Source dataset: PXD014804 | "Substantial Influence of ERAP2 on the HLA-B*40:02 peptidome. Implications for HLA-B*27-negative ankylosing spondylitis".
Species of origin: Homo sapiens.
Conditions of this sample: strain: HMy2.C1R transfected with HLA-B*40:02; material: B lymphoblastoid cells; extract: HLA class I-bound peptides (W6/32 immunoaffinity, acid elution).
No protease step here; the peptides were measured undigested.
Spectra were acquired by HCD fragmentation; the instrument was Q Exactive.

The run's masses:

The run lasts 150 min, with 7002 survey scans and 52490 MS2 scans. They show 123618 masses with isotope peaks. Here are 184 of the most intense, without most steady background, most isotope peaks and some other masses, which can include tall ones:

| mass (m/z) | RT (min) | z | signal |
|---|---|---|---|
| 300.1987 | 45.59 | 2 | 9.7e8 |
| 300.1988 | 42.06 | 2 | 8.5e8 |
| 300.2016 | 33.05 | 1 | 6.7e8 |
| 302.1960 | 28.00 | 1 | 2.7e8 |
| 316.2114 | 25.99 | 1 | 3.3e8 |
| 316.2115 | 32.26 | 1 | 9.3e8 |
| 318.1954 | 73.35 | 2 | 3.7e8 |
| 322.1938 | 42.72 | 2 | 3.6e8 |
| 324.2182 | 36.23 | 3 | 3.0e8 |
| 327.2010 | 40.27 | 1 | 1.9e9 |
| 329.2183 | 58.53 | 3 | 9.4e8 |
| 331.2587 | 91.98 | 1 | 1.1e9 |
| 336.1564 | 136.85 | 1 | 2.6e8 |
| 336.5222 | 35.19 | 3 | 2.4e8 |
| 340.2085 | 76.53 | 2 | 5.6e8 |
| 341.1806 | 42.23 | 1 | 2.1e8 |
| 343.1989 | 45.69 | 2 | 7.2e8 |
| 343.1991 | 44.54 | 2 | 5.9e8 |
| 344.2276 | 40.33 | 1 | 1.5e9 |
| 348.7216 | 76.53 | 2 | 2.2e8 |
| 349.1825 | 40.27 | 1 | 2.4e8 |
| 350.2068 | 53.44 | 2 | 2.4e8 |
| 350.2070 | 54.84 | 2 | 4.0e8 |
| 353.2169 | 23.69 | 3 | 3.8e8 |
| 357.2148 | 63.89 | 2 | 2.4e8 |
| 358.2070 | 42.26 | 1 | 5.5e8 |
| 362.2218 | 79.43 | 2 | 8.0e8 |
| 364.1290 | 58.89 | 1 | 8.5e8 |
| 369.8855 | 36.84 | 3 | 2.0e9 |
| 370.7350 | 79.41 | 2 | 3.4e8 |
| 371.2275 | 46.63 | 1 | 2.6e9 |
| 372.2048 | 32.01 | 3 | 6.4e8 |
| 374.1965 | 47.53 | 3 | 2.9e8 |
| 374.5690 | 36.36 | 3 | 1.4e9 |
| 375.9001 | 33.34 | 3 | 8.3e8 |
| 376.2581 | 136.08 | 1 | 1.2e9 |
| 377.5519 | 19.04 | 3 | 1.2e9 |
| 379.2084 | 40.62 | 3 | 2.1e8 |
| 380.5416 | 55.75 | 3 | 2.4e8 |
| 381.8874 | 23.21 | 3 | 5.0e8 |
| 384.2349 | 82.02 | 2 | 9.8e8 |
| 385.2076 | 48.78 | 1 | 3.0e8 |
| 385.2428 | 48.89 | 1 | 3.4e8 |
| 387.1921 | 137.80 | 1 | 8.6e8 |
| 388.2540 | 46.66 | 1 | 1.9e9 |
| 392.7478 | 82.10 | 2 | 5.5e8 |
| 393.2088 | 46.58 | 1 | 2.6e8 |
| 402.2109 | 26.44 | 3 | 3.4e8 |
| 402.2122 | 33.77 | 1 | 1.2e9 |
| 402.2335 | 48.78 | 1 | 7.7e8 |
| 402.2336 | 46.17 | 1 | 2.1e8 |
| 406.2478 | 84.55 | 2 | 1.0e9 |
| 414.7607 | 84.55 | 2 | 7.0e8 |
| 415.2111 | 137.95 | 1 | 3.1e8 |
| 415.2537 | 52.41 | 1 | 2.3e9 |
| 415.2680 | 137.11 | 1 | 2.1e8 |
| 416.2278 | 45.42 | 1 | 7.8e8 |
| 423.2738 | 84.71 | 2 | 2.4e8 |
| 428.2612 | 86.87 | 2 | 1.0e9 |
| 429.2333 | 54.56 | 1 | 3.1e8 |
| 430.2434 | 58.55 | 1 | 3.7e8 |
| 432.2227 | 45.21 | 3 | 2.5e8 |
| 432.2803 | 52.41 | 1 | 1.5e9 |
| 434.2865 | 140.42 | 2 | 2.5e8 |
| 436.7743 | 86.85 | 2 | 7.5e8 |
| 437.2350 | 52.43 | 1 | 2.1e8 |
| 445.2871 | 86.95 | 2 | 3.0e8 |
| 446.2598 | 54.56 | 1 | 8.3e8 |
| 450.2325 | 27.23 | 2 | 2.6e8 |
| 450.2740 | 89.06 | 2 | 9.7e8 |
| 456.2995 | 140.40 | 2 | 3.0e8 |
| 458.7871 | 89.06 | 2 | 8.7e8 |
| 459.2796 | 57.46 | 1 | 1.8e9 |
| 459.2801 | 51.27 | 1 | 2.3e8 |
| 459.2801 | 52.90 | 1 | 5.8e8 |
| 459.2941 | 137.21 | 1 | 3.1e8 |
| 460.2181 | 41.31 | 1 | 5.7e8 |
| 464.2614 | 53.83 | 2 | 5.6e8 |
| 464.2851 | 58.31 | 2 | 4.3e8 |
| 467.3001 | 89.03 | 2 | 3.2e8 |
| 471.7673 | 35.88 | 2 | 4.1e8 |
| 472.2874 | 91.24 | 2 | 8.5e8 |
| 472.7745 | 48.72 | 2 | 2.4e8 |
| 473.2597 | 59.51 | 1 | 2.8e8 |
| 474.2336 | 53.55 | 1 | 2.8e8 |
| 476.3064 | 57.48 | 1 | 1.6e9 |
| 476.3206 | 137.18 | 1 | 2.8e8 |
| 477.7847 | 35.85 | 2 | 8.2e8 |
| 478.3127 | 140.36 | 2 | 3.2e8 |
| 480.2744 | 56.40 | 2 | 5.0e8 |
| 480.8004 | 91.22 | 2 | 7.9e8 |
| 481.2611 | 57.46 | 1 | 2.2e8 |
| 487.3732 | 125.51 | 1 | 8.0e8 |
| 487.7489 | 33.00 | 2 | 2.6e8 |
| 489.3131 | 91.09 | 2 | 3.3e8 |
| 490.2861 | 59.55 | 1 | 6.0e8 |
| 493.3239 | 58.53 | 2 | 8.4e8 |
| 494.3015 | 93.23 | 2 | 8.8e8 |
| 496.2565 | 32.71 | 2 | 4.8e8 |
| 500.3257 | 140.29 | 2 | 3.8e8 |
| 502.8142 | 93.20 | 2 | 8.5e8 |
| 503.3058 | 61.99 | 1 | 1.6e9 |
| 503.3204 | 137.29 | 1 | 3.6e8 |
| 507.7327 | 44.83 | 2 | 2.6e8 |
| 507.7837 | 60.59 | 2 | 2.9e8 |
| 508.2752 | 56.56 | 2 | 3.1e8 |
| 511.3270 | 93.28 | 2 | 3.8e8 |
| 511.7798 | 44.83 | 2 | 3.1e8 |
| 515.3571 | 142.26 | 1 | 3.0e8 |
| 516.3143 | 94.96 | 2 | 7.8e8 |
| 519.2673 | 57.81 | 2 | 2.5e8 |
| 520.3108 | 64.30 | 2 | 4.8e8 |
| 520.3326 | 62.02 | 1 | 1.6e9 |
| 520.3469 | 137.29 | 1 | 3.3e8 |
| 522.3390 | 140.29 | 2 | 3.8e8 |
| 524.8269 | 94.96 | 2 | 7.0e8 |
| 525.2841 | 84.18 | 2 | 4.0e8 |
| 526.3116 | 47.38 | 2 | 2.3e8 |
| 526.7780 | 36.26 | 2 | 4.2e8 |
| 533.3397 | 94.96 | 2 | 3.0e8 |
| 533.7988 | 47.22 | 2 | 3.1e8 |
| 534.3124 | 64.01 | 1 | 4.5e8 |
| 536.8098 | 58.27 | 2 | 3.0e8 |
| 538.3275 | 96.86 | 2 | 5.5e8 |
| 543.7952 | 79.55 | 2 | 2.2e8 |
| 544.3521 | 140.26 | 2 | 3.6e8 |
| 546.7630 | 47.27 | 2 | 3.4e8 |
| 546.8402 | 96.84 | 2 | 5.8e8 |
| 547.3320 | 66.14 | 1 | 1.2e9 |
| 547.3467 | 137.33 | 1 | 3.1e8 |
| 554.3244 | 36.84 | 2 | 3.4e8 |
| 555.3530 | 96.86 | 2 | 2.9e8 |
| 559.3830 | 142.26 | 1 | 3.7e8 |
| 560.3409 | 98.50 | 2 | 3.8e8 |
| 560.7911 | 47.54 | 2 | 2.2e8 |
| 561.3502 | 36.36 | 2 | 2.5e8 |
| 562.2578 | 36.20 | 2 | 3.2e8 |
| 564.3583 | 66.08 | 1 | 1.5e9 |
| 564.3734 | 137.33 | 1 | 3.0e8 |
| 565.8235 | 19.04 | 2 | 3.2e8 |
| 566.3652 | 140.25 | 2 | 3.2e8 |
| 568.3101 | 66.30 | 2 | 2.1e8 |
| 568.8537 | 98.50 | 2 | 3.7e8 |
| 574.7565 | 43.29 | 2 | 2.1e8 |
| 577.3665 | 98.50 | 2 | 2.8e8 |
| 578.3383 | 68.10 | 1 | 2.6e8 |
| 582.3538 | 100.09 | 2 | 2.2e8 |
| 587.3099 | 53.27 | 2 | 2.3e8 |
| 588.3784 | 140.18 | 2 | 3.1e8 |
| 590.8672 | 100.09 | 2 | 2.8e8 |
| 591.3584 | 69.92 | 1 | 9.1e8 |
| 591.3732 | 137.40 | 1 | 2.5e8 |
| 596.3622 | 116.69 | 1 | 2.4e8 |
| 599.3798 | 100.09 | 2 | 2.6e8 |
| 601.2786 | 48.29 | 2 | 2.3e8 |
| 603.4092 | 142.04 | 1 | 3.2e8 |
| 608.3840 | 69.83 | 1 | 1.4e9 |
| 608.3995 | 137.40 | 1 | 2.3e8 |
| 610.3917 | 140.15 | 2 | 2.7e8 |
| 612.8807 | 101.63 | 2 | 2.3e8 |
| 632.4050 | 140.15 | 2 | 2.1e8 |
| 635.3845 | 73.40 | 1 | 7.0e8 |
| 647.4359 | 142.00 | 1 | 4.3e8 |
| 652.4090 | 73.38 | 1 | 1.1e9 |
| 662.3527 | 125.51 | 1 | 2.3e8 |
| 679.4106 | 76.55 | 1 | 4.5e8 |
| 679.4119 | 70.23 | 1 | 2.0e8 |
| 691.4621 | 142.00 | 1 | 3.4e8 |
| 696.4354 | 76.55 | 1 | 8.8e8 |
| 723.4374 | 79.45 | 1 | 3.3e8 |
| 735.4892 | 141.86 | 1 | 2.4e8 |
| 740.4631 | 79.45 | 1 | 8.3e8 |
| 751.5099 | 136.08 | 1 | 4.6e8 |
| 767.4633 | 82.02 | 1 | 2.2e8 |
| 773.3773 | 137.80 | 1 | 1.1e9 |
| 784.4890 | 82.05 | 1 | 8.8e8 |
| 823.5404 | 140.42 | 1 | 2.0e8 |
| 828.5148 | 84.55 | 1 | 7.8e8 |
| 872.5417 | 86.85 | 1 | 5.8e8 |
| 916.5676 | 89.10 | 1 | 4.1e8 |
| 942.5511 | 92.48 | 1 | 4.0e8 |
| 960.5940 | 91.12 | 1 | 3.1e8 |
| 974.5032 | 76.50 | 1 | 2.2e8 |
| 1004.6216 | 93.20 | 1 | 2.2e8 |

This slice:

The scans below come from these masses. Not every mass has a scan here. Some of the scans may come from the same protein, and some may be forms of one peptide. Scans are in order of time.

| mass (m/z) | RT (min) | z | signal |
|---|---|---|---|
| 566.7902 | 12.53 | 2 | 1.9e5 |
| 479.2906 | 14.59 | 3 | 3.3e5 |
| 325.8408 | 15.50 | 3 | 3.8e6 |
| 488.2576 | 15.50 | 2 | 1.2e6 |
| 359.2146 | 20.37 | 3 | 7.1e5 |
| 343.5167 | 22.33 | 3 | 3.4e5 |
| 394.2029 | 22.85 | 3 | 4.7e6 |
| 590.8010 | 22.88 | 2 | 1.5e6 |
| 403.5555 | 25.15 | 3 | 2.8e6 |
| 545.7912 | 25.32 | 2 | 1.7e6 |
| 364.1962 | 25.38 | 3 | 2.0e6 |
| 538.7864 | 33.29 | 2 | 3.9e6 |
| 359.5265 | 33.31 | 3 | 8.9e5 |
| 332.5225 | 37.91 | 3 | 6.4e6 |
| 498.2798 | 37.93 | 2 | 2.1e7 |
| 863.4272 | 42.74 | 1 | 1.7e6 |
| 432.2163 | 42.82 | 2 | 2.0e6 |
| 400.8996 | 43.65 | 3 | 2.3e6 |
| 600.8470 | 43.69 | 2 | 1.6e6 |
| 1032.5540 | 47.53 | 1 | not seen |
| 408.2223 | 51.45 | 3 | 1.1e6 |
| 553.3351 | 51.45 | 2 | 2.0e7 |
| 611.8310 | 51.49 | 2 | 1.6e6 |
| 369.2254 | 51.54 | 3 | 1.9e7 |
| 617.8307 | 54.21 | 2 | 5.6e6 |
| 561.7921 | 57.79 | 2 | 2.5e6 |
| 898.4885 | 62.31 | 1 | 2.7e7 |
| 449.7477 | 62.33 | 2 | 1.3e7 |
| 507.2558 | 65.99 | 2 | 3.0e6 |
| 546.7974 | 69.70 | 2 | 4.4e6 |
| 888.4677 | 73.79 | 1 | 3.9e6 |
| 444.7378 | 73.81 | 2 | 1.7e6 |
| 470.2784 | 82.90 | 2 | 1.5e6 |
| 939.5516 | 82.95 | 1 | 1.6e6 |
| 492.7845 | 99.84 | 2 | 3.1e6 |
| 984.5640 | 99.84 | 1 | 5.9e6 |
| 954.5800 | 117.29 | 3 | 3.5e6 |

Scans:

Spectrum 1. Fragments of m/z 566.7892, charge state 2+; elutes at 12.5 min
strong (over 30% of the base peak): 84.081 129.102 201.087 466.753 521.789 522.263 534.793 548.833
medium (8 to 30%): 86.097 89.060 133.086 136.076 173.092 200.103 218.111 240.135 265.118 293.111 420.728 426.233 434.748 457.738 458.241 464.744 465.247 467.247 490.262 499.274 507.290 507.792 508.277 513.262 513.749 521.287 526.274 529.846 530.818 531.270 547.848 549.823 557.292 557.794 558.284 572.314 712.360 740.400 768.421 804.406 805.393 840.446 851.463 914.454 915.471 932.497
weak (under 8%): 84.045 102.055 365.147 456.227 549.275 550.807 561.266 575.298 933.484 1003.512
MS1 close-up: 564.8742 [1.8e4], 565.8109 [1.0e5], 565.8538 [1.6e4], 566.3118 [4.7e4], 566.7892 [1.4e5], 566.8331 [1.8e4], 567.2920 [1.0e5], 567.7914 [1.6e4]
First choice: AEKSRPVM[Oxidation]QA [strong, 90%]
From: Nitric oxide synthase-interacting protein (NOSIP, Q9Y314)
Assigned peaks: imm E-H2O = 84.045 | imm K-NH3 = 84.081 | imm E = 102.055 | a2 = 173.092 | y2-H2O = 200.103 | b2 = 201.087 | y2 = 218.111 | y3 = 365.147 | b8++ = 458.241 | y8++ = 466.753 | y9-CH4SO++ = 499.274 | b9-H2O++ = 513.262 | b9-NH3++ = 513.749 | b9++ = 522.263 | y9++ = 531.270 | precursor-CH4SO++ = 534.793 | precursor-H2O++ = 557.794 | precursor-NH3++ = 558.284 | y5 = 561.266 | b5 = 572.314 | y7-CH4SO = 740.400 | y7 = 804.406 | b8 = 915.471 | y8 = 932.497

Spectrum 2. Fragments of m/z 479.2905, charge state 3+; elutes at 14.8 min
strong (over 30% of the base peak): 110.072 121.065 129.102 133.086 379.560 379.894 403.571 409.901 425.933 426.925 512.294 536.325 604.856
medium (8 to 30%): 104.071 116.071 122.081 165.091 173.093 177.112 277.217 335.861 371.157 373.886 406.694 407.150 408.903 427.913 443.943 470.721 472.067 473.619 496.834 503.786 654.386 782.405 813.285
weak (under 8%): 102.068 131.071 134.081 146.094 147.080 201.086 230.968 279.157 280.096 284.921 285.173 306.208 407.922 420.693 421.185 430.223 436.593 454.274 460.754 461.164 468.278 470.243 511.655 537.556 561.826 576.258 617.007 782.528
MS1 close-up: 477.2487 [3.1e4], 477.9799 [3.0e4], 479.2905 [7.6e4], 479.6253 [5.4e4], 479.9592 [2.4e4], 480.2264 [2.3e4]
First choice: no reliable match

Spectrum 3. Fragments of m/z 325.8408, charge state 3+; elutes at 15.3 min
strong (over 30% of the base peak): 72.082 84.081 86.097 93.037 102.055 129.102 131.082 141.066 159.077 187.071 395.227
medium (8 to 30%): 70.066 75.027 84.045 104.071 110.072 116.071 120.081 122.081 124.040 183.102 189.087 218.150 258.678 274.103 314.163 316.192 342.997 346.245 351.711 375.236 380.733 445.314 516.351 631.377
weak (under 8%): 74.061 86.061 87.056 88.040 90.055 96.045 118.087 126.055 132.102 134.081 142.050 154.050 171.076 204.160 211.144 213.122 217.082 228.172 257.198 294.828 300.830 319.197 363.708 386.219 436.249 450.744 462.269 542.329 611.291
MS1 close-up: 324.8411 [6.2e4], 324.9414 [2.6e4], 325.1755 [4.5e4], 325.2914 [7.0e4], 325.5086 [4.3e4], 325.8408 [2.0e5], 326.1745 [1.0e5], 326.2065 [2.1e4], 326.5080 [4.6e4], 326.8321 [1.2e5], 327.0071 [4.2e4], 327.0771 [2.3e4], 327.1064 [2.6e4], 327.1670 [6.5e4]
First choice: GESADAVKKA [very strong, 99%]
From: RNA-binding protein FXR1 (FXR1, P51114)
Assigned peaks: imm V = 72.082 | imm E-H2O = 84.045 | imm K-NH3 = 84.081 | imm D = 88.040 | y1 = 90.055 | imm E = 102.055 | a2 = 159.077 | b2 = 187.071 | y2 = 218.150 | y5++ = 258.678 | b3 = 274.103 | y6++ = 316.192 | y3 = 346.245 | y7++ = 351.711 | y8-H2O++ = 386.219 | y8++ = 395.227 | y4 = 445.314 | y9-H2O++ = 450.744 | y5 = 516.351 | y6 = 631.377

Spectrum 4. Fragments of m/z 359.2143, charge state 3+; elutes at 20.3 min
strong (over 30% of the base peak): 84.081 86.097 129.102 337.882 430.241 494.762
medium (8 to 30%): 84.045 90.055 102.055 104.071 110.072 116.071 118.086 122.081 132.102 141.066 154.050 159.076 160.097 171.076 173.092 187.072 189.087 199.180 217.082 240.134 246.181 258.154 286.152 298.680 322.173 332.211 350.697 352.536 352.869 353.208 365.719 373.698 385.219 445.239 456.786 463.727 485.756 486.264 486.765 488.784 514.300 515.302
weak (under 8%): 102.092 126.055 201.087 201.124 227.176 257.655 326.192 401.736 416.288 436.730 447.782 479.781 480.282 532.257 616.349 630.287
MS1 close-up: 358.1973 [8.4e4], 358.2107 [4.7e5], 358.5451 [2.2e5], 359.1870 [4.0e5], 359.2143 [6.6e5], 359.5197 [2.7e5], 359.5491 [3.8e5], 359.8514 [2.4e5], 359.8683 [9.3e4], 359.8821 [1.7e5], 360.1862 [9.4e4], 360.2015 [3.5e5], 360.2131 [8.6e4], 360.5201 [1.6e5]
First choice: REVM[Oxidation]KAVKV [strong, 90%]
From: Xaa-Pro dipeptidase (PEPD, P12955)
Assigned peaks: imm E-H2O = 84.045 | imm K-NH3 = 84.081 | imm E = 102.055 | y1 = 118.086 | y2 = 246.181 | a2 = 258.154 | b2 = 286.152 | precursor-CH4SO+++ = 337.882 | precursor-H2O+++ = 353.208 | b3 = 385.219 | y4 = 416.288 | b8++ = 479.781 | b8++ 13C = 480.282 | b4 = 532.257

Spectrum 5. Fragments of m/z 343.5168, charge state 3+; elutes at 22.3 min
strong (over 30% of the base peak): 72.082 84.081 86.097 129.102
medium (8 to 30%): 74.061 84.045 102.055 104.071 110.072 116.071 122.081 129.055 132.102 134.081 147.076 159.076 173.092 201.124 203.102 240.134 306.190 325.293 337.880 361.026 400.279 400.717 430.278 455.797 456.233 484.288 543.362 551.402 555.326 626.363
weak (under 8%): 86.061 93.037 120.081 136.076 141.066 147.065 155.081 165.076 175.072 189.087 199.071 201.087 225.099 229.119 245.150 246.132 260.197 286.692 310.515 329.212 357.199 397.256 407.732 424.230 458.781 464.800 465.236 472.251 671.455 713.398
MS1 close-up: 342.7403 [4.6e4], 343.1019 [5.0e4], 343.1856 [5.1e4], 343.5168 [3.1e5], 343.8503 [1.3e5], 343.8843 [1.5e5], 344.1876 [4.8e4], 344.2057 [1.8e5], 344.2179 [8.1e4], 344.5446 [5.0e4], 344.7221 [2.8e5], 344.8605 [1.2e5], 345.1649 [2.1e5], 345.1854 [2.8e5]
First choice: VESSAASHKL [very strong, 99%]
From: Protein arginine N-methyltransferase 7 (PRMT7, Q9NVM4)
Assigned peaks: imm V = 72.082 | imm E-H2O = 84.045 | imm K-NH3 = 84.081 | imm L/I = 86.097 | imm E = 102.055 | imm H = 110.072 | y1 = 132.102 | a2 = 201.124 | b2 = 229.119 | y2 = 260.197 | y7++ = 357.199 | y3 = 397.256 | y8++ = 400.717 | ASHK internal = 424.230 | y9-H2O++ = 456.233 | y9++ = 465.236 | y4 = 484.288 | y5 = 555.326 | y6 = 626.363 | y7 = 713.398

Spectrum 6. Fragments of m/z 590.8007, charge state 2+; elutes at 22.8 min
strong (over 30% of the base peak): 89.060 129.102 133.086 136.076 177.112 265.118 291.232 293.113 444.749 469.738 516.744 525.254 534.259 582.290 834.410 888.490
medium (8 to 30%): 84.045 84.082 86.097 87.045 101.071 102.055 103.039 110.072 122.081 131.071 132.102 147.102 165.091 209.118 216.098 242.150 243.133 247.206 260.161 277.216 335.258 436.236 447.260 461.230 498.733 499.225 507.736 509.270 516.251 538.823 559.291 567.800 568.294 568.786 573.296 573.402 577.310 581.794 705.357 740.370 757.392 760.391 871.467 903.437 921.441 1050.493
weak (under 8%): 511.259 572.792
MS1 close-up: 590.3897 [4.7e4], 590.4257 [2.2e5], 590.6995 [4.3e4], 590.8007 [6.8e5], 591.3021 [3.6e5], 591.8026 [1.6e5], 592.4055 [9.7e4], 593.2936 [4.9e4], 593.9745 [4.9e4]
First choice: YEKRQESQL [very strong, 99%]
From: CKLF-like MARVEL transmembrane domain-containing protein 6 (CMTM6, Q9NX76)
Assigned peaks: imm E-H2O = 84.045 | imm K-NH3 = 84.082 | imm L/I = 86.097 | imm Q = 101.071 | imm E = 102.055 | y1 = 132.102 | imm Y = 136.076 | SQ internal = 216.098 | y2-H2O = 242.150 | y2-NH3 = 243.133 | y2 = 260.161 | a2 = 265.118 | b2 = 293.113 | y7-NH3++ = 436.236 | y7++ = 444.749 | y8++ = 509.270 | b8-H2O++ = 516.251 | b8-NH3++ = 516.744 | b8++ = 525.254 | b4 = 577.310 | precursor-H2O++ = 581.794 | precursor-NH3++ = 582.290 | y6 = 760.391 | b6 = 834.410 | y7-NH3 = 871.467 | y7 = 888.490 | b7-H2O = 903.437 | b7 = 921.441

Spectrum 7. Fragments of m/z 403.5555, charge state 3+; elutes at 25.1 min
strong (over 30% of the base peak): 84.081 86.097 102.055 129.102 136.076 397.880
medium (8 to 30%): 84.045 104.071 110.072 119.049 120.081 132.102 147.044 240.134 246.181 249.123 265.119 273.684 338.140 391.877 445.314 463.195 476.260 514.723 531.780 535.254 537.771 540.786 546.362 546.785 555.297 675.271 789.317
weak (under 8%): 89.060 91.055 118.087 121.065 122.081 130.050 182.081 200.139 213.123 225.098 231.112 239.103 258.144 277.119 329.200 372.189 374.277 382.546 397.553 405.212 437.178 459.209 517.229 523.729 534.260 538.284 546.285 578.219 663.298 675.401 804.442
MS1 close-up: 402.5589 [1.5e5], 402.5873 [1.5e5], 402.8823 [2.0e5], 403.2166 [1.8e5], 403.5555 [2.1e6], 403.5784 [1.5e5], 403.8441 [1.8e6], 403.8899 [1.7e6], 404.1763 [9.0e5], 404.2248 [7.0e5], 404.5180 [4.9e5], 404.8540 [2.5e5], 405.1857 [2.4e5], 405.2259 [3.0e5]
First choice: KEFEETAKKV [very strong, 99%]
From: Baculoviral IAP repeat-containing protein 5 (BIRC5, O15392)
Assigned peaks: imm E-H2O = 84.045 | imm K-NH3 = 84.081 | imm E = 102.055 | y1 = 118.087 | imm F = 120.081 | b2-NH3++ = 121.065 | b2-H2O = 240.134 | y2 = 246.181 | b2 = 258.144 | y5++ = 273.684 | y6-H2O++ = 329.200 | y3 = 374.277 | precursor-H2O+++ = 397.553 | precursor-NH3+++ = 397.880 | b3 = 405.212 | y4 = 445.314 | y8++ = 476.260 | b4-NH3 = 517.229 | y9-H2O++ = 531.780 | b4 = 534.260 | b9-NH3++ = 537.771 | y9++ = 540.786 | b9++ = 546.285 | y5 = 546.362 | b5 = 663.298 | y6 = 675.401 | y7 = 804.442
Likely co-fragmented peptide: YEKNPDSHGY, 3+, precursor 403.84. Ions: y1 = 182.081 | y2 = 239.103 | y4 = 463.195 | b4 = 535.254 | y5 = 578.219 | y6 = 675.271 | y7 = 789.317

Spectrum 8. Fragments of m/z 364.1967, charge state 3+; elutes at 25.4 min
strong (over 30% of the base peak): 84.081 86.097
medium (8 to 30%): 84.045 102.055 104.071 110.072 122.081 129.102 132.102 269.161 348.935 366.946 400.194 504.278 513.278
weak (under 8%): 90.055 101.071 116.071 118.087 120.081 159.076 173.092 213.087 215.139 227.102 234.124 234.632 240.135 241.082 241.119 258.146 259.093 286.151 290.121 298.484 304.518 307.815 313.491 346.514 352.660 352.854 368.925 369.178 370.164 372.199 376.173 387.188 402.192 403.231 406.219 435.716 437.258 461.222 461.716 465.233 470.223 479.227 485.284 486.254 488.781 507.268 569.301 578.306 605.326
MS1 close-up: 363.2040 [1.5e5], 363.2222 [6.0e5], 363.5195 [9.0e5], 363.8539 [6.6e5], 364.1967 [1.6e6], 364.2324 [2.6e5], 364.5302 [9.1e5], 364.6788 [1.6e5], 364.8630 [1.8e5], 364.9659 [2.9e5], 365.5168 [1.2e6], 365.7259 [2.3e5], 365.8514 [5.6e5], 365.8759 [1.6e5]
First choice: KEEVTTREV [strong, 90%]; or KESIEWVSI [very weak, 5%]
From: Lamin-B2 (LMNB2, Q03252)
Assigned peaks, taking the likeliest candidate: imm E-H2O = 84.045 | imm K-NH3 = 84.081 | imm E = 102.055 | y1 = 118.087 | b2-H2O = 240.135 | b2-NH3 = 241.119 | b2 = 258.146 | b3-H2O = 369.178 | b3-NH3 = 370.164 | b3 = 387.188 | y3 = 403.231 | b4 = 486.254 | y4 = 504.278 | y5 = 605.326

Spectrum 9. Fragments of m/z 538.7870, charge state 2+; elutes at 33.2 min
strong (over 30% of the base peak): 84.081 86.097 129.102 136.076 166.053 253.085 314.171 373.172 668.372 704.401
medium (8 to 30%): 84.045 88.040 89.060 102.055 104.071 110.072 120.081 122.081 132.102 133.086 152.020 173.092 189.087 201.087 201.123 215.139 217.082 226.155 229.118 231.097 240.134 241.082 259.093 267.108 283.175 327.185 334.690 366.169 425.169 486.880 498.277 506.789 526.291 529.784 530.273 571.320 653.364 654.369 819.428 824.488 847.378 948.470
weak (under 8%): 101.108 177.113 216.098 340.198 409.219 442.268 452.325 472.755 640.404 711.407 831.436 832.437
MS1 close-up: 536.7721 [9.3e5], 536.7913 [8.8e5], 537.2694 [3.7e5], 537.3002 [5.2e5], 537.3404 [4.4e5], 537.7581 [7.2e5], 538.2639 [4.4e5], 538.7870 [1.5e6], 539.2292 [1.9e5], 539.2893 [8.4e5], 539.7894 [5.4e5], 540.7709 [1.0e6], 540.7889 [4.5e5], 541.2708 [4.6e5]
First choice: KEDPKLLSM[Oxidation] [very strong, 99%]
From: Proteasome adapter and scaffold protein ECM29 (ECPAS, Q5VYK3)
Assigned peaks: imm E-H2O = 84.045 | imm K-NH3 = 84.081 | imm L/I = 86.097 | imm D = 88.040 | a1 = 101.108 | imm E = 102.055 | y1 = 166.053 | y2-CH4SO = 189.087 | b2-H2O = 240.134 | y2 = 253.085 | y3 = 366.169 | b3 = 373.172 | PKLL internal = 452.325 | precursor-CH4SO++ = 506.789 | precursor-H2O++ = 529.784 | precursor-NH3++ = 530.273 | y6-CH4SO = 640.404 | y6 = 704.401 | b6 = 711.407 | y7 = 819.428 | b7 = 824.488 | y8 = 948.470

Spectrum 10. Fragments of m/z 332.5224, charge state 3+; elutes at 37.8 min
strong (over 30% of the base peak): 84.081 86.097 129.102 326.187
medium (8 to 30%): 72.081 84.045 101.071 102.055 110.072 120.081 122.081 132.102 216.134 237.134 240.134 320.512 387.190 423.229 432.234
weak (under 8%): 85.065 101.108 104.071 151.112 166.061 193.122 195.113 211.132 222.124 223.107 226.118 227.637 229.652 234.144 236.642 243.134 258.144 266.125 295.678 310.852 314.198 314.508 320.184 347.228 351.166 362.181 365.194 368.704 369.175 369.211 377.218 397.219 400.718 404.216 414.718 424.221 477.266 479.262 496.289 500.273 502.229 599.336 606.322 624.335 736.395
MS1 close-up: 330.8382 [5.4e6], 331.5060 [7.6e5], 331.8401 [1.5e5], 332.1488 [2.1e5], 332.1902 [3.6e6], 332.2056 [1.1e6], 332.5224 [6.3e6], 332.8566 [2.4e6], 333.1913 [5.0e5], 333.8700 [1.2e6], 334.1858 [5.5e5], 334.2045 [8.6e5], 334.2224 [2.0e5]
First choice: KEEIVHQL [very strong, 99%]
From: Adenylate kinase isoenzyme 6 (AK6, Q9Y3D8)
Assigned peaks: imm V = 72.081 | imm E-H2O = 84.045 | imm K-NH3 = 84.081 | imm L/I = 86.097 | imm Q = 101.071 | a1 = 101.108 | imm E = 102.055 | imm H = 110.072 | y1 = 132.102 | b2-H2O = 240.134 | y2-NH3 = 243.134 | b2 = 258.144 | VHQ internal = 365.194 | b6++ = 368.704 | b3-H2O = 369.175 | b3 = 387.190 | y3 = 397.219 | b7-NH3++ = 424.221 | y4-NH3 = 479.262 | y4 = 496.289 | b4 = 500.273 | b5 = 599.336 | b6 = 736.395

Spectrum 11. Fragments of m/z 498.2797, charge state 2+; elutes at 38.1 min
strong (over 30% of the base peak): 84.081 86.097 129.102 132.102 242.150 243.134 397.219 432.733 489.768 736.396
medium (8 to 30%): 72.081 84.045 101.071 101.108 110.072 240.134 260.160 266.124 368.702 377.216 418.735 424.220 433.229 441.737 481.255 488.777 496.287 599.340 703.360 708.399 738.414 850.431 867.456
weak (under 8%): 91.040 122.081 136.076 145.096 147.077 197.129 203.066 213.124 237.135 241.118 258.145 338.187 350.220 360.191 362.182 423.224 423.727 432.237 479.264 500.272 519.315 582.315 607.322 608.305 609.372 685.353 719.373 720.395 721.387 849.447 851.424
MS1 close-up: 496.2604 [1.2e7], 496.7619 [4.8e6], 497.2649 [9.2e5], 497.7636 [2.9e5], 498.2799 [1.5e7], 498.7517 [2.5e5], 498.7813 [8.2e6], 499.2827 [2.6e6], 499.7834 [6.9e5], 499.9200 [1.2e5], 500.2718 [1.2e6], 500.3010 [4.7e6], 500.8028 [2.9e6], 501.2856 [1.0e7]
Same neutral mass as scan 10, in a different charge state and at about the same time. The peaks in common include that scan's b2, b4, b5, b6, b6++, y1, y3 and y4.
First choice: KEEIVHQL [very strong, 99%]
From: Adenylate kinase isoenzyme 6 (AK6, Q9Y3D8)
Assigned peaks: imm V = 72.081 | imm E-H2O = 84.045 | imm K-NH3 = 84.081 | imm L/I = 86.097 | imm Q = 101.071 | a1 = 101.108 | imm H = 110.072 | y1 = 132.102 | VH internal = 237.135 | b2-H2O = 240.134 | b2-NH3 = 241.118 | y2-H2O = 242.150 | y2-NH3 = 243.134 | b2 = 258.145 | y2 = 260.160 | HQ internal = 266.124 | IVH internal = 350.220 | b6-NH3++ = 360.191 | b6++ = 368.702 | y3 = 397.219 | b7-H2O++ = 423.727 | b7-NH3++ = 424.220 | b7++ = 432.733 | y4-NH3 = 479.264 | precursor-NH3++ = 489.768 | y4 = 496.287 | b4 = 500.272 | b5-NH3 = 582.315 | b5 = 599.340 | y5 = 609.372 | a6 = 708.399 | b6-NH3 = 719.373 | y6-NH3 = 721.387 | b6 = 736.396 | y6 = 738.414 | y7-H2O = 849.447 | y7-NH3 = 850.431 | y7 = 867.456

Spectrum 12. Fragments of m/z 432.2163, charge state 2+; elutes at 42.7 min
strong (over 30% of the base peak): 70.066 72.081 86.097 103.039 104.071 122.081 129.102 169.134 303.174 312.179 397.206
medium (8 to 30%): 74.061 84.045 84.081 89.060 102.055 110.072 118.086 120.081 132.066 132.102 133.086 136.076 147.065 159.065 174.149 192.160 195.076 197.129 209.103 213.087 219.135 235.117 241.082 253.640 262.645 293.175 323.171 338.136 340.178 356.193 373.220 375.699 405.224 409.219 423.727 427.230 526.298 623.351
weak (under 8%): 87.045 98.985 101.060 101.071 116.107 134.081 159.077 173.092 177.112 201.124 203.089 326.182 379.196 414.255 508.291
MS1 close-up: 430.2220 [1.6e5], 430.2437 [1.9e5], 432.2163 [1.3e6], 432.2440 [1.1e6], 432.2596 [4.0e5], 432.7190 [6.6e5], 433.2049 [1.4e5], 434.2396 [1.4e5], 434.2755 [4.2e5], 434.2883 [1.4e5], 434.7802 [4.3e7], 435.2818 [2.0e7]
First choice: [Gln->pyro-Glu]-QEPVAHTV [very strong, 99%]
From: SAM and SH3 domain-containing protein 3 (SASH3, O75995)
Assigned peaks: imm P = 70.066 | imm V = 72.081 | imm T = 74.061 | a1 = 84.045 | imm Q = 101.071 | imm E = 102.055 | imm H = 110.072 | y1 = 118.086 | y2-H2O = 201.124 | a2 = 213.087 | y2 = 219.135 | b2 = 241.082 | y6-H2O++ = 303.174 | y6++ = 312.179 | b3 = 338.136 | y3 = 356.193 | EPVA internal = 397.206 | PVAH internal = 405.224 | y4-H2O = 409.219 | y4 = 427.230 | y5-H2O = 508.291 | y5 = 526.298 | y6 = 623.351

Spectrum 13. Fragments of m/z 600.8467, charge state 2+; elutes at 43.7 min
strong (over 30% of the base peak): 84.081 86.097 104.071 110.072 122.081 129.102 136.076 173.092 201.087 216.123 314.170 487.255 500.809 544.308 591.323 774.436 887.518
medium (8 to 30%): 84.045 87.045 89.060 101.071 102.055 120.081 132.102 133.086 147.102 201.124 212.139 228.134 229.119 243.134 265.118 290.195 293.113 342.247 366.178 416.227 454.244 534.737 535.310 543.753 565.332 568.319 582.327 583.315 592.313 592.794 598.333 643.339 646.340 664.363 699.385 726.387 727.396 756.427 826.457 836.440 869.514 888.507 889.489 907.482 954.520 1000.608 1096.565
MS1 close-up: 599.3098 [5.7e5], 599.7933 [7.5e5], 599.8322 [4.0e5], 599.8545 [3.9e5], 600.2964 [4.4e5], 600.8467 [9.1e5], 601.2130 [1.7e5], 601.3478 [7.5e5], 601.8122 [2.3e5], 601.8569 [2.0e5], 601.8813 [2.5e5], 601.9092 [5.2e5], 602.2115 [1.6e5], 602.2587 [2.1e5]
First choice: AELLKKQEEL [very strong, 99%]
From: Secretory carrier-associated membrane protein 3 (SCAMP3, O14828)
Assigned peaks: imm E-H2O = 84.045 | imm K-NH3 = 84.081 | imm L/I = 86.097 | imm Q = 101.071 | imm E = 102.055 | y1 = 132.102 | a2 = 173.092 | b2 = 201.087 | y2-H2O = 243.134 | b3 = 314.170 | y8++ = 500.809 | y9++ = 565.332 | y5 = 646.340 | y6-H2O = 756.427 | y6 = 774.436 | y7-H2O = 869.514 | y7 = 887.518 | y8 = 1000.608

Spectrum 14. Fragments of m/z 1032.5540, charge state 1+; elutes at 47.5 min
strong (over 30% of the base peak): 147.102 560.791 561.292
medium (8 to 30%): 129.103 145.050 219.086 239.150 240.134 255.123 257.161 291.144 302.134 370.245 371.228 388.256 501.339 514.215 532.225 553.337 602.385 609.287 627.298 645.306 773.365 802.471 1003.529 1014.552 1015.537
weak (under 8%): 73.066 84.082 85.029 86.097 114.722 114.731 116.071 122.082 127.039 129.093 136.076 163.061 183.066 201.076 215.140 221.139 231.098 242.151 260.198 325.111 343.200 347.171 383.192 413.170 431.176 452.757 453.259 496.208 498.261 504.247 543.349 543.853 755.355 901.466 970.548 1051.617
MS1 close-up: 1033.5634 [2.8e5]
First choice: TEAETIQKL [very strong, 99%]
From: General vesicular transport factor p115 (USO1, O60763)
Assigned peaks: imm K-NH3 = 84.082 | imm L/I = 86.097 | b2 = 231.098 | y2 = 260.198 | b3 = 302.134 | TIQ internal = 343.200 | y3-H2O = 370.245 | y3 = 388.256 | b4-H2O = 413.170 | b4 = 431.176 | y4 = 501.339 | b5-H2O = 514.215 | b5 = 532.225 | y5 = 602.385 | b6-H2O = 627.298 | b6 = 645.306 | b7-H2O = 755.355 | b7 = 773.365 | y7 = 802.471 | b8 = 901.466 | precursor-H2O = 1014.552 | precursor-NH3 = 1015.537

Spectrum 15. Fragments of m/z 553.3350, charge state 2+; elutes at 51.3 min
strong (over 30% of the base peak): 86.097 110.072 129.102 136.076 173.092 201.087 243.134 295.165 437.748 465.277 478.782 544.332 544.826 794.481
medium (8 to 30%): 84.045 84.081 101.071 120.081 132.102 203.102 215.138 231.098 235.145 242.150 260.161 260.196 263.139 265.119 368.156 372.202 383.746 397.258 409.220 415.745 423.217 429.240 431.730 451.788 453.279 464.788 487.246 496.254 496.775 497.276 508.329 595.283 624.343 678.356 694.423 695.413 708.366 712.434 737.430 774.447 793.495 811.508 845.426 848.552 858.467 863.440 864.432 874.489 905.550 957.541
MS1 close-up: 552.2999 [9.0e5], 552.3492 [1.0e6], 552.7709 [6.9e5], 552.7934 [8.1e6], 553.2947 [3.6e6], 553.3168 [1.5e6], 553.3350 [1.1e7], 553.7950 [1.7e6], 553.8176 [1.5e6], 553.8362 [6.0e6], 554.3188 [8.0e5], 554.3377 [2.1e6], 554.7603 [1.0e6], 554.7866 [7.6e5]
First choice: QEKKVVVYL [strong, 95%]
From: Dipeptidyl peptidase 1 (CTSC, P53634)
Assigned peaks: imm E-H2O = 84.045 | imm K-NH3 = 84.081 | imm L/I = 86.097 | a1 = 101.071 | y1 = 132.102 | imm Y = 136.076 | VY-CO internal = 235.145 | VY internal = 263.139 | y2 = 295.165 | b7-H2O++ = 397.258 | b8-H2O++ = 478.782 | b4-NH3 = 497.276 | precursor-H2O++ = 544.332 | precursor-NH3++ = 544.826 | b6-H2O = 694.423 | b6-NH3 = 695.413 | b6 = 712.434 | b7-H2O = 793.495 | b7-NH3 = 794.481 | b7 = 811.508 | y7 = 848.552 | b8-NH3 = 957.541
Likely co-fragmented peptide: TEHINIHQL, 2+, precursor 552.79. Ions: b2 = 231.098 | y2 = 260.161 | b3 = 368.156 | b5 = 595.283 | y5 = 624.343 | b6 = 708.366 | y6 = 737.430 | b7 = 845.426 | y7 = 874.489

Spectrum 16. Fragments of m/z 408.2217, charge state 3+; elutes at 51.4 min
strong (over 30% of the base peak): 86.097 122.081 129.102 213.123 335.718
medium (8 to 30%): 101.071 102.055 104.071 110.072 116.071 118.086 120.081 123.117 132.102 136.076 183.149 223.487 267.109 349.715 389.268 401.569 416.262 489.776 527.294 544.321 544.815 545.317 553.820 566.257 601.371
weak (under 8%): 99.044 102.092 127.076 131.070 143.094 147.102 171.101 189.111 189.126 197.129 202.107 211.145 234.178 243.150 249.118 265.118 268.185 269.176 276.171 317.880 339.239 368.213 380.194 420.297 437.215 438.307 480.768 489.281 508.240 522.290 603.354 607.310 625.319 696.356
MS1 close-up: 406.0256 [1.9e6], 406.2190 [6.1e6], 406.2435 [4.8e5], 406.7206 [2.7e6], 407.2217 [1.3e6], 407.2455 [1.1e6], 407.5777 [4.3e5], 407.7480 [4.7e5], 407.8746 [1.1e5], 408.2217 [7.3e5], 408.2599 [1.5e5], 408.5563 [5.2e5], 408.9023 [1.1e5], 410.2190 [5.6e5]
First choice: HEIGELQQRL [very strong, 99%]
From: TATA element modulatory factor (TMF1, P82094)
Assigned peaks: imm L/I = 86.097 | imm Q = 101.071 | imm E = 102.055 | imm H = 110.072 | y1 = 132.102 | b2 = 267.109 | b3 = 380.194 | y3 = 416.262 | b4 = 437.215 | y4-NH3 = 527.294 | y4 = 544.321 | b5 = 566.257

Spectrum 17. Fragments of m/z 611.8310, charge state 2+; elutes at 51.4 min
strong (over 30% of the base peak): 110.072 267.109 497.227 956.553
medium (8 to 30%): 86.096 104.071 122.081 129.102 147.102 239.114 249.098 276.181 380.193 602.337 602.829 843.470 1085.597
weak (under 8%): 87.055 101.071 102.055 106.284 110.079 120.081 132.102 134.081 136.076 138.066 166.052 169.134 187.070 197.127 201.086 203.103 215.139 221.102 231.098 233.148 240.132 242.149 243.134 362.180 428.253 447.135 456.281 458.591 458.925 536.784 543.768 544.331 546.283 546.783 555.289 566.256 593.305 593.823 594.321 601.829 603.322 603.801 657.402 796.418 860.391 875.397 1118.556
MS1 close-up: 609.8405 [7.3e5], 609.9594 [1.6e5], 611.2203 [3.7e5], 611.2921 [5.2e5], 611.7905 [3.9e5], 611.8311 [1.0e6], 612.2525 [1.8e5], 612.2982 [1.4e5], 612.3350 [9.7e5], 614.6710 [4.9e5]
The same neutral mass as scan 16, in a different charge state and at about the same time. The peaks in common include that scan's b2, b3, b5 and y1.
First choice: HEIGELQQRL [very strong, 98%]
From: TATA element modulatory factor (TMF1, P82094)
Assigned peaks: imm L/I = 86.096 | imm Q = 101.071 | imm E = 102.055 | imm H = 110.072 | y1 = 132.102 | GE internal = 187.070 | EI-CO internal = 215.139 | a2 = 239.114 | LQ internal = 242.149 | EI internal = 243.134 | b2-H2O = 249.098 | b2 = 267.109 | b3-H2O = 362.180 | b3 = 380.193 | b9++ = 546.283 | b9++ 13C = 546.783 | b5 = 566.256 | precursor-H2O++ = 602.829 | precursor-NH3++ = 603.322 | y5 = 657.402 | y7 = 843.470 | y8 = 956.553 | y9 = 1085.597

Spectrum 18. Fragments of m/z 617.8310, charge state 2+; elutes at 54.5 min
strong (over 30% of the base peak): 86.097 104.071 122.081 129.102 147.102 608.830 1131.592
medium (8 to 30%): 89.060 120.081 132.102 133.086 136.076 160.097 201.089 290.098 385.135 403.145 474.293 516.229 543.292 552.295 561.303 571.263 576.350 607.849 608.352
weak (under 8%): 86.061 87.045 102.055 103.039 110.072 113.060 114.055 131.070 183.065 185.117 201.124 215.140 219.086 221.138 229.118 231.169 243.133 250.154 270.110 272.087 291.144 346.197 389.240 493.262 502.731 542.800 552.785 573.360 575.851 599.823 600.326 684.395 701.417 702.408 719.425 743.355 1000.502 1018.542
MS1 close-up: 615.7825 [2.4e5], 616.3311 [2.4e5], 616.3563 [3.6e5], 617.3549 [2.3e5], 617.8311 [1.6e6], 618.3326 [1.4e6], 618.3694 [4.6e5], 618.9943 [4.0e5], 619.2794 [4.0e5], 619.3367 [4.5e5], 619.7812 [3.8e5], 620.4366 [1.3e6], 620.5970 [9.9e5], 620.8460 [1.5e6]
First choice: unidentified

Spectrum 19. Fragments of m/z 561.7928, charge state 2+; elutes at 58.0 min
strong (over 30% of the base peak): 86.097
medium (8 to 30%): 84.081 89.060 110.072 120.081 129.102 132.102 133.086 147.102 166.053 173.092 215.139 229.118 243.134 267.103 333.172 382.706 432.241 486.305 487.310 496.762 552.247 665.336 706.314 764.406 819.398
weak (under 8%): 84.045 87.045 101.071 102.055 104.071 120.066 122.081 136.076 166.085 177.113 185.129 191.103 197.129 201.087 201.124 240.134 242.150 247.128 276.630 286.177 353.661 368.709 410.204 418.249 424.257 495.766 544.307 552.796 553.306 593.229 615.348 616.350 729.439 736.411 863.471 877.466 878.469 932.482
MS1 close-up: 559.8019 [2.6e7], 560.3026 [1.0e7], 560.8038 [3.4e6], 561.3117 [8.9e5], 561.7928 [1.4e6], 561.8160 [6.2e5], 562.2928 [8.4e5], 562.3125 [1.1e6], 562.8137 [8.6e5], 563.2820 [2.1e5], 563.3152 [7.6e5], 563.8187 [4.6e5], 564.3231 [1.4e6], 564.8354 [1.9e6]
First choice: HENPDIIIAT [strong, 95%]
From: ATP-dependent RNA helicase DDX54 (DDX54, Q8TDD1)
Assigned peaks: imm E-H2O = 84.045 | imm L/I = 86.097 | y1-H2O = 102.055 | imm H = 110.072 | y1 = 120.066 | y2-H2O = 173.092 | y2 = 191.103 | y3-H2O = 286.177 | b6++ = 353.661 | b7++ = 410.204 | b5 = 593.229 | b6 = 706.314 | b7 = 819.398 | b8 = 932.482

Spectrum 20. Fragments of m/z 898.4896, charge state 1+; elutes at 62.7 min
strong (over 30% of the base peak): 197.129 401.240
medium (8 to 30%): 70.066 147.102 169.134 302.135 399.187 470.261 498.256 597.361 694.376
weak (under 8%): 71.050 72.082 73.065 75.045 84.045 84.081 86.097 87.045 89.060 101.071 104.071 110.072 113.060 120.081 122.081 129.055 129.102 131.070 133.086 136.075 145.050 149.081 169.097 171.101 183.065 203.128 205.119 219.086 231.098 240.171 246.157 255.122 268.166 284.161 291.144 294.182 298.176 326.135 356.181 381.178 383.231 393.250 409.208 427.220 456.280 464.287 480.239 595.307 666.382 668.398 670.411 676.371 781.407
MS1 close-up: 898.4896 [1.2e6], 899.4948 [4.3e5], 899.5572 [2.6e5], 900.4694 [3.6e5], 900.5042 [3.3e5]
First choice: TEAPVPVSV [very strong, 99%]
From: Cytoplasmic dynein 2 intermediate chain 2 (DYNC2I2, Q96EX3)
Assigned peaks: imm P = 70.066 | imm V = 72.082 | imm E-H2O = 84.045 | AP internal = 169.097 | PV-CO internal = 169.134 | PV internal = 197.129 | y2 = 205.119 | b2 = 231.098 | APV internal = 268.166 | PVS internal = 284.161 | PVP internal = 294.182 | b3 = 302.135 | b4-H2O = 381.178 | y4-H2O = 383.231 | PVPV internal = 393.250 | b4 = 399.187 | y4 = 401.240 | a5 = 470.261 | b5 = 498.256 | b6 = 595.307 | y6 = 597.361 | a7 = 666.382 | y7 = 668.398 | b7-H2O = 676.371 | b7 = 694.376 | b8 = 781.407

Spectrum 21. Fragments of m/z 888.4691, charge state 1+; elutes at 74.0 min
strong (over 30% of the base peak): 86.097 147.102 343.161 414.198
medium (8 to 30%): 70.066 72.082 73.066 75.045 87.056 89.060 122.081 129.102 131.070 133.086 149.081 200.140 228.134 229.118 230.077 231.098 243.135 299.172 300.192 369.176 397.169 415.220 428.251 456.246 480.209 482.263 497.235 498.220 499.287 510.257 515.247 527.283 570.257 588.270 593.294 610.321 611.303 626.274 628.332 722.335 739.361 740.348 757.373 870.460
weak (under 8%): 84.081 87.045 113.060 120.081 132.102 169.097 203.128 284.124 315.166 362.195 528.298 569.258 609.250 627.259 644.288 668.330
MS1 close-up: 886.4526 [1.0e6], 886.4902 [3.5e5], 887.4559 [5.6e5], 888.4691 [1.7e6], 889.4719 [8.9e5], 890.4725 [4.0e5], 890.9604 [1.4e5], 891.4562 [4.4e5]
First choice: IDNLATEL [very strong, 98%]
From: SNARE-associated protein Snapin (SNAPIN, O95295)
Assigned peaks: imm L/I = 86.097 | imm N = 87.056 | y1 = 132.102 | b2 = 229.118 | y2-H2O = 243.135 | NLA internal = 299.172 | a3 = 315.166 | b3 = 343.161 | y3 = 362.195 | DNLA internal = 414.198 | y4-H2O = 415.220 | a4 = 428.251 | b4 = 456.246 | a5 = 499.287 | b5-NH3 = 510.257 | b5 = 527.283 | y5-H2O = 528.298 | b6-H2O = 610.321 | b6-NH3 = 611.303 | b6 = 628.332 | b7-H2O = 739.361 | b7-NH3 = 740.348 | b7 = 757.373 | precursor-H2O = 870.460

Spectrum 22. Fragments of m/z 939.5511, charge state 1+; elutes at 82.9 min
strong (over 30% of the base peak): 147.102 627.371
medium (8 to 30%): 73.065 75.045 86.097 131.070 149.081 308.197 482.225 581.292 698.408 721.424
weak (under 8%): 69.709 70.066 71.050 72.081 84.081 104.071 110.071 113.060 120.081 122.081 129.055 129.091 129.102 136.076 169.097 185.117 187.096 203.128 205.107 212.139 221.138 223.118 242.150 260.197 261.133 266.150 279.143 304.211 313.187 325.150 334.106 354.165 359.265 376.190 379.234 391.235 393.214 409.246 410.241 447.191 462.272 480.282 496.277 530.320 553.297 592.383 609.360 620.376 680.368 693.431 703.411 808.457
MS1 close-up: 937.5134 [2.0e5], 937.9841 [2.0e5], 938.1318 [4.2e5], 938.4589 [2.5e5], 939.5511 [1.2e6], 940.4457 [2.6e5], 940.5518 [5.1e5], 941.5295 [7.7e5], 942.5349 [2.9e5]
First choice: LQAPPLTSL [very strong, 99%]
From: Cytoplasmic dynein 2 intermediate chain 2 (DYNC2I2, Q96EX3)
Assigned peaks: imm P = 70.066 | imm L/I = 86.097 | b2 = 242.150 | APP internal = 266.150 | PPL internal = 308.197 | b3 = 313.187 | APPL internal = 379.234 | b4-NH3 = 393.214 | PPLT internal = 409.246 | b4 = 410.241 | PPLTS internal = 496.277 | y5 = 530.320 | a6 = 592.383 | y6-H2O = 609.360 | b6 = 620.376 | y6 = 627.371 | a7 = 693.431 | y7 = 698.408 | b7-H2O = 703.411 | b7 = 721.424 | b8 = 808.457

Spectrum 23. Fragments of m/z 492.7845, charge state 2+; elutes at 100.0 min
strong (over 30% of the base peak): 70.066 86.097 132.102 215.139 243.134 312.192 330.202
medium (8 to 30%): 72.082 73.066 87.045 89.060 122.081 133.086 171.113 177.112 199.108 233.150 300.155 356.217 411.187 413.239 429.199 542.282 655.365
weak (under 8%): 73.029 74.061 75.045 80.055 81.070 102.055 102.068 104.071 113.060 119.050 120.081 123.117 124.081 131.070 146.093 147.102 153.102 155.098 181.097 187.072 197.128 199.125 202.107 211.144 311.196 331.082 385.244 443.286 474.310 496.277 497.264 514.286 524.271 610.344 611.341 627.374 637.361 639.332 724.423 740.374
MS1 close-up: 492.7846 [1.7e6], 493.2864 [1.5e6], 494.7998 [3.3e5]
First choice: LELGEIPTL [very strong, 99%]
From: S-phase kinase-associated protein 2 (SKP2, Q13309)
Assigned peaks: imm P = 70.066 | imm T = 74.061 | imm L/I = 86.097 | imm E = 102.055 | y1 = 132.102 | LG internal = 171.113 | PT-H2O internal = 181.097 | GE internal = 187.072 | PT internal = 199.108 | IP internal = 211.144 | a2 = 215.139 | y2 = 233.150 | b2 = 243.134 | ELG internal = 300.155 | y3-H2O = 312.192 | y3 = 330.202 | b3 = 356.217 | a4 = 385.244 | b4 = 413.239 | ELGE internal = 429.199 | y4 = 443.286 | a5 = 514.286 | b5-H2O = 524.271 | b5 = 542.282 | y6-H2O = 611.341 | a6 = 627.374 | b6-H2O = 637.361 | b6 = 655.365 | y7-H2O = 724.423

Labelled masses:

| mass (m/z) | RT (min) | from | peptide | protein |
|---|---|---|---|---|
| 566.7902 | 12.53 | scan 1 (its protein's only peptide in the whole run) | AEKSRPVM[Oxidation]QA | NOSIP (rests on one peptide) |
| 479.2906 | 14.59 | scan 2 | not assigned | - |
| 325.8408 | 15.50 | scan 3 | GESADAVKKA | FXR1 |
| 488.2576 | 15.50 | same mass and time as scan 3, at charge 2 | GESADAVKKA | FXR1 |
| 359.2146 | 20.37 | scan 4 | REVM[Oxidation]KAVKV | PEPD |
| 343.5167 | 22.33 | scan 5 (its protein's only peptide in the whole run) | VESSAASHKL | PRMT7 (rests on one peptide) |
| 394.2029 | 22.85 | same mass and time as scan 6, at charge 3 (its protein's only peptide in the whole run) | YEKRQESQL | CMTM6 (rests on one peptide) |
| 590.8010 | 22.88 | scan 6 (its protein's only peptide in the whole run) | YEKRQESQL | CMTM6 (rests on one peptide) |
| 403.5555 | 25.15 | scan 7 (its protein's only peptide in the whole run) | KEFEETAKKV | BIRC5 (rests on one peptide) |
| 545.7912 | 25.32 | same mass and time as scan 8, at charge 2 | KEEVTTREV | LMNB2 |
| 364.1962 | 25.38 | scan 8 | KEEVTTREV | LMNB2 |
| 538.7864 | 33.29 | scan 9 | KEDPKLLSM[Oxidation] | ECPAS |
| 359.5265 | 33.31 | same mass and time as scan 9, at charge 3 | KEDPKLLSM[Oxidation] | ECPAS |
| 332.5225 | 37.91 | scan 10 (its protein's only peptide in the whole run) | KEEIVHQL | AK6 (rests on one peptide) |
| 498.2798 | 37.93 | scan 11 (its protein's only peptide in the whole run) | KEEIVHQL | AK6 (rests on one peptide) |
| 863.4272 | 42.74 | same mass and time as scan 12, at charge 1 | [Gln->pyro-Glu]-QEPVAHTV | SASH3 |
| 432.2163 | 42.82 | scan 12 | [Gln->pyro-Glu]-QEPVAHTV | SASH3 |
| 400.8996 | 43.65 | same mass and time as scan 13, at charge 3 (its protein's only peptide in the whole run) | AELLKKQEEL | SCAMP3 (rests on one peptide) |
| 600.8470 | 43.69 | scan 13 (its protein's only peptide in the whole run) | AELLKKQEEL | SCAMP3 (rests on one peptide) |
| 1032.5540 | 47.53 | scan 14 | TEAETIQKL | USO1 |
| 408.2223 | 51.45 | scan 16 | HEIGELQQRL | TMF1 |
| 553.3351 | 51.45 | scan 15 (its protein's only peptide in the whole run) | QEKKVVVYL | CTSC (rests on one peptide) |
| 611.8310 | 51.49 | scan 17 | HEIGELQQRL | TMF1 |
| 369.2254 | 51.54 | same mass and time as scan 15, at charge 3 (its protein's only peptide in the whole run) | QEKKVVVYL | CTSC (rests on one peptide) |
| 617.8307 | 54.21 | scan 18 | not assigned | - |
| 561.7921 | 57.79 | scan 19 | HENPDIIIAT | DDX54 |
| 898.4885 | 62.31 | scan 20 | TEAPVPVSV | DYNC2I2 |
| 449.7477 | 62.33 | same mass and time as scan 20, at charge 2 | TEAPVPVSV | DYNC2I2 |
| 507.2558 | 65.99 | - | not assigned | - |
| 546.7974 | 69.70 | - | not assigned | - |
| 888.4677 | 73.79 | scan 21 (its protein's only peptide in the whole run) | IDNLATEL | SNAPIN (rests on one peptide) |
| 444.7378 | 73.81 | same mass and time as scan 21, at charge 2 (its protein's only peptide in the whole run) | IDNLATEL | SNAPIN (rests on one peptide) |
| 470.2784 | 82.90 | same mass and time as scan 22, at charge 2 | LQAPPLTSL | DYNC2I2 |
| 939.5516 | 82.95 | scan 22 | LQAPPLTSL | DYNC2I2 |
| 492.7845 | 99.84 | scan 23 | LELGEIPTL | SKP2 |
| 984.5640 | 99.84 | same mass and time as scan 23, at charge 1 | LELGEIPTL | SKP2 |
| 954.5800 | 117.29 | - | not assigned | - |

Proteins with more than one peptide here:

- Scans 20 and 22: 2 peptides of Cytoplasmic dynein 2 intermediate chain 2 (DYNC2I2, Q96EX3). These scans cover residues 89-97 and 423-431 of its 536 residues.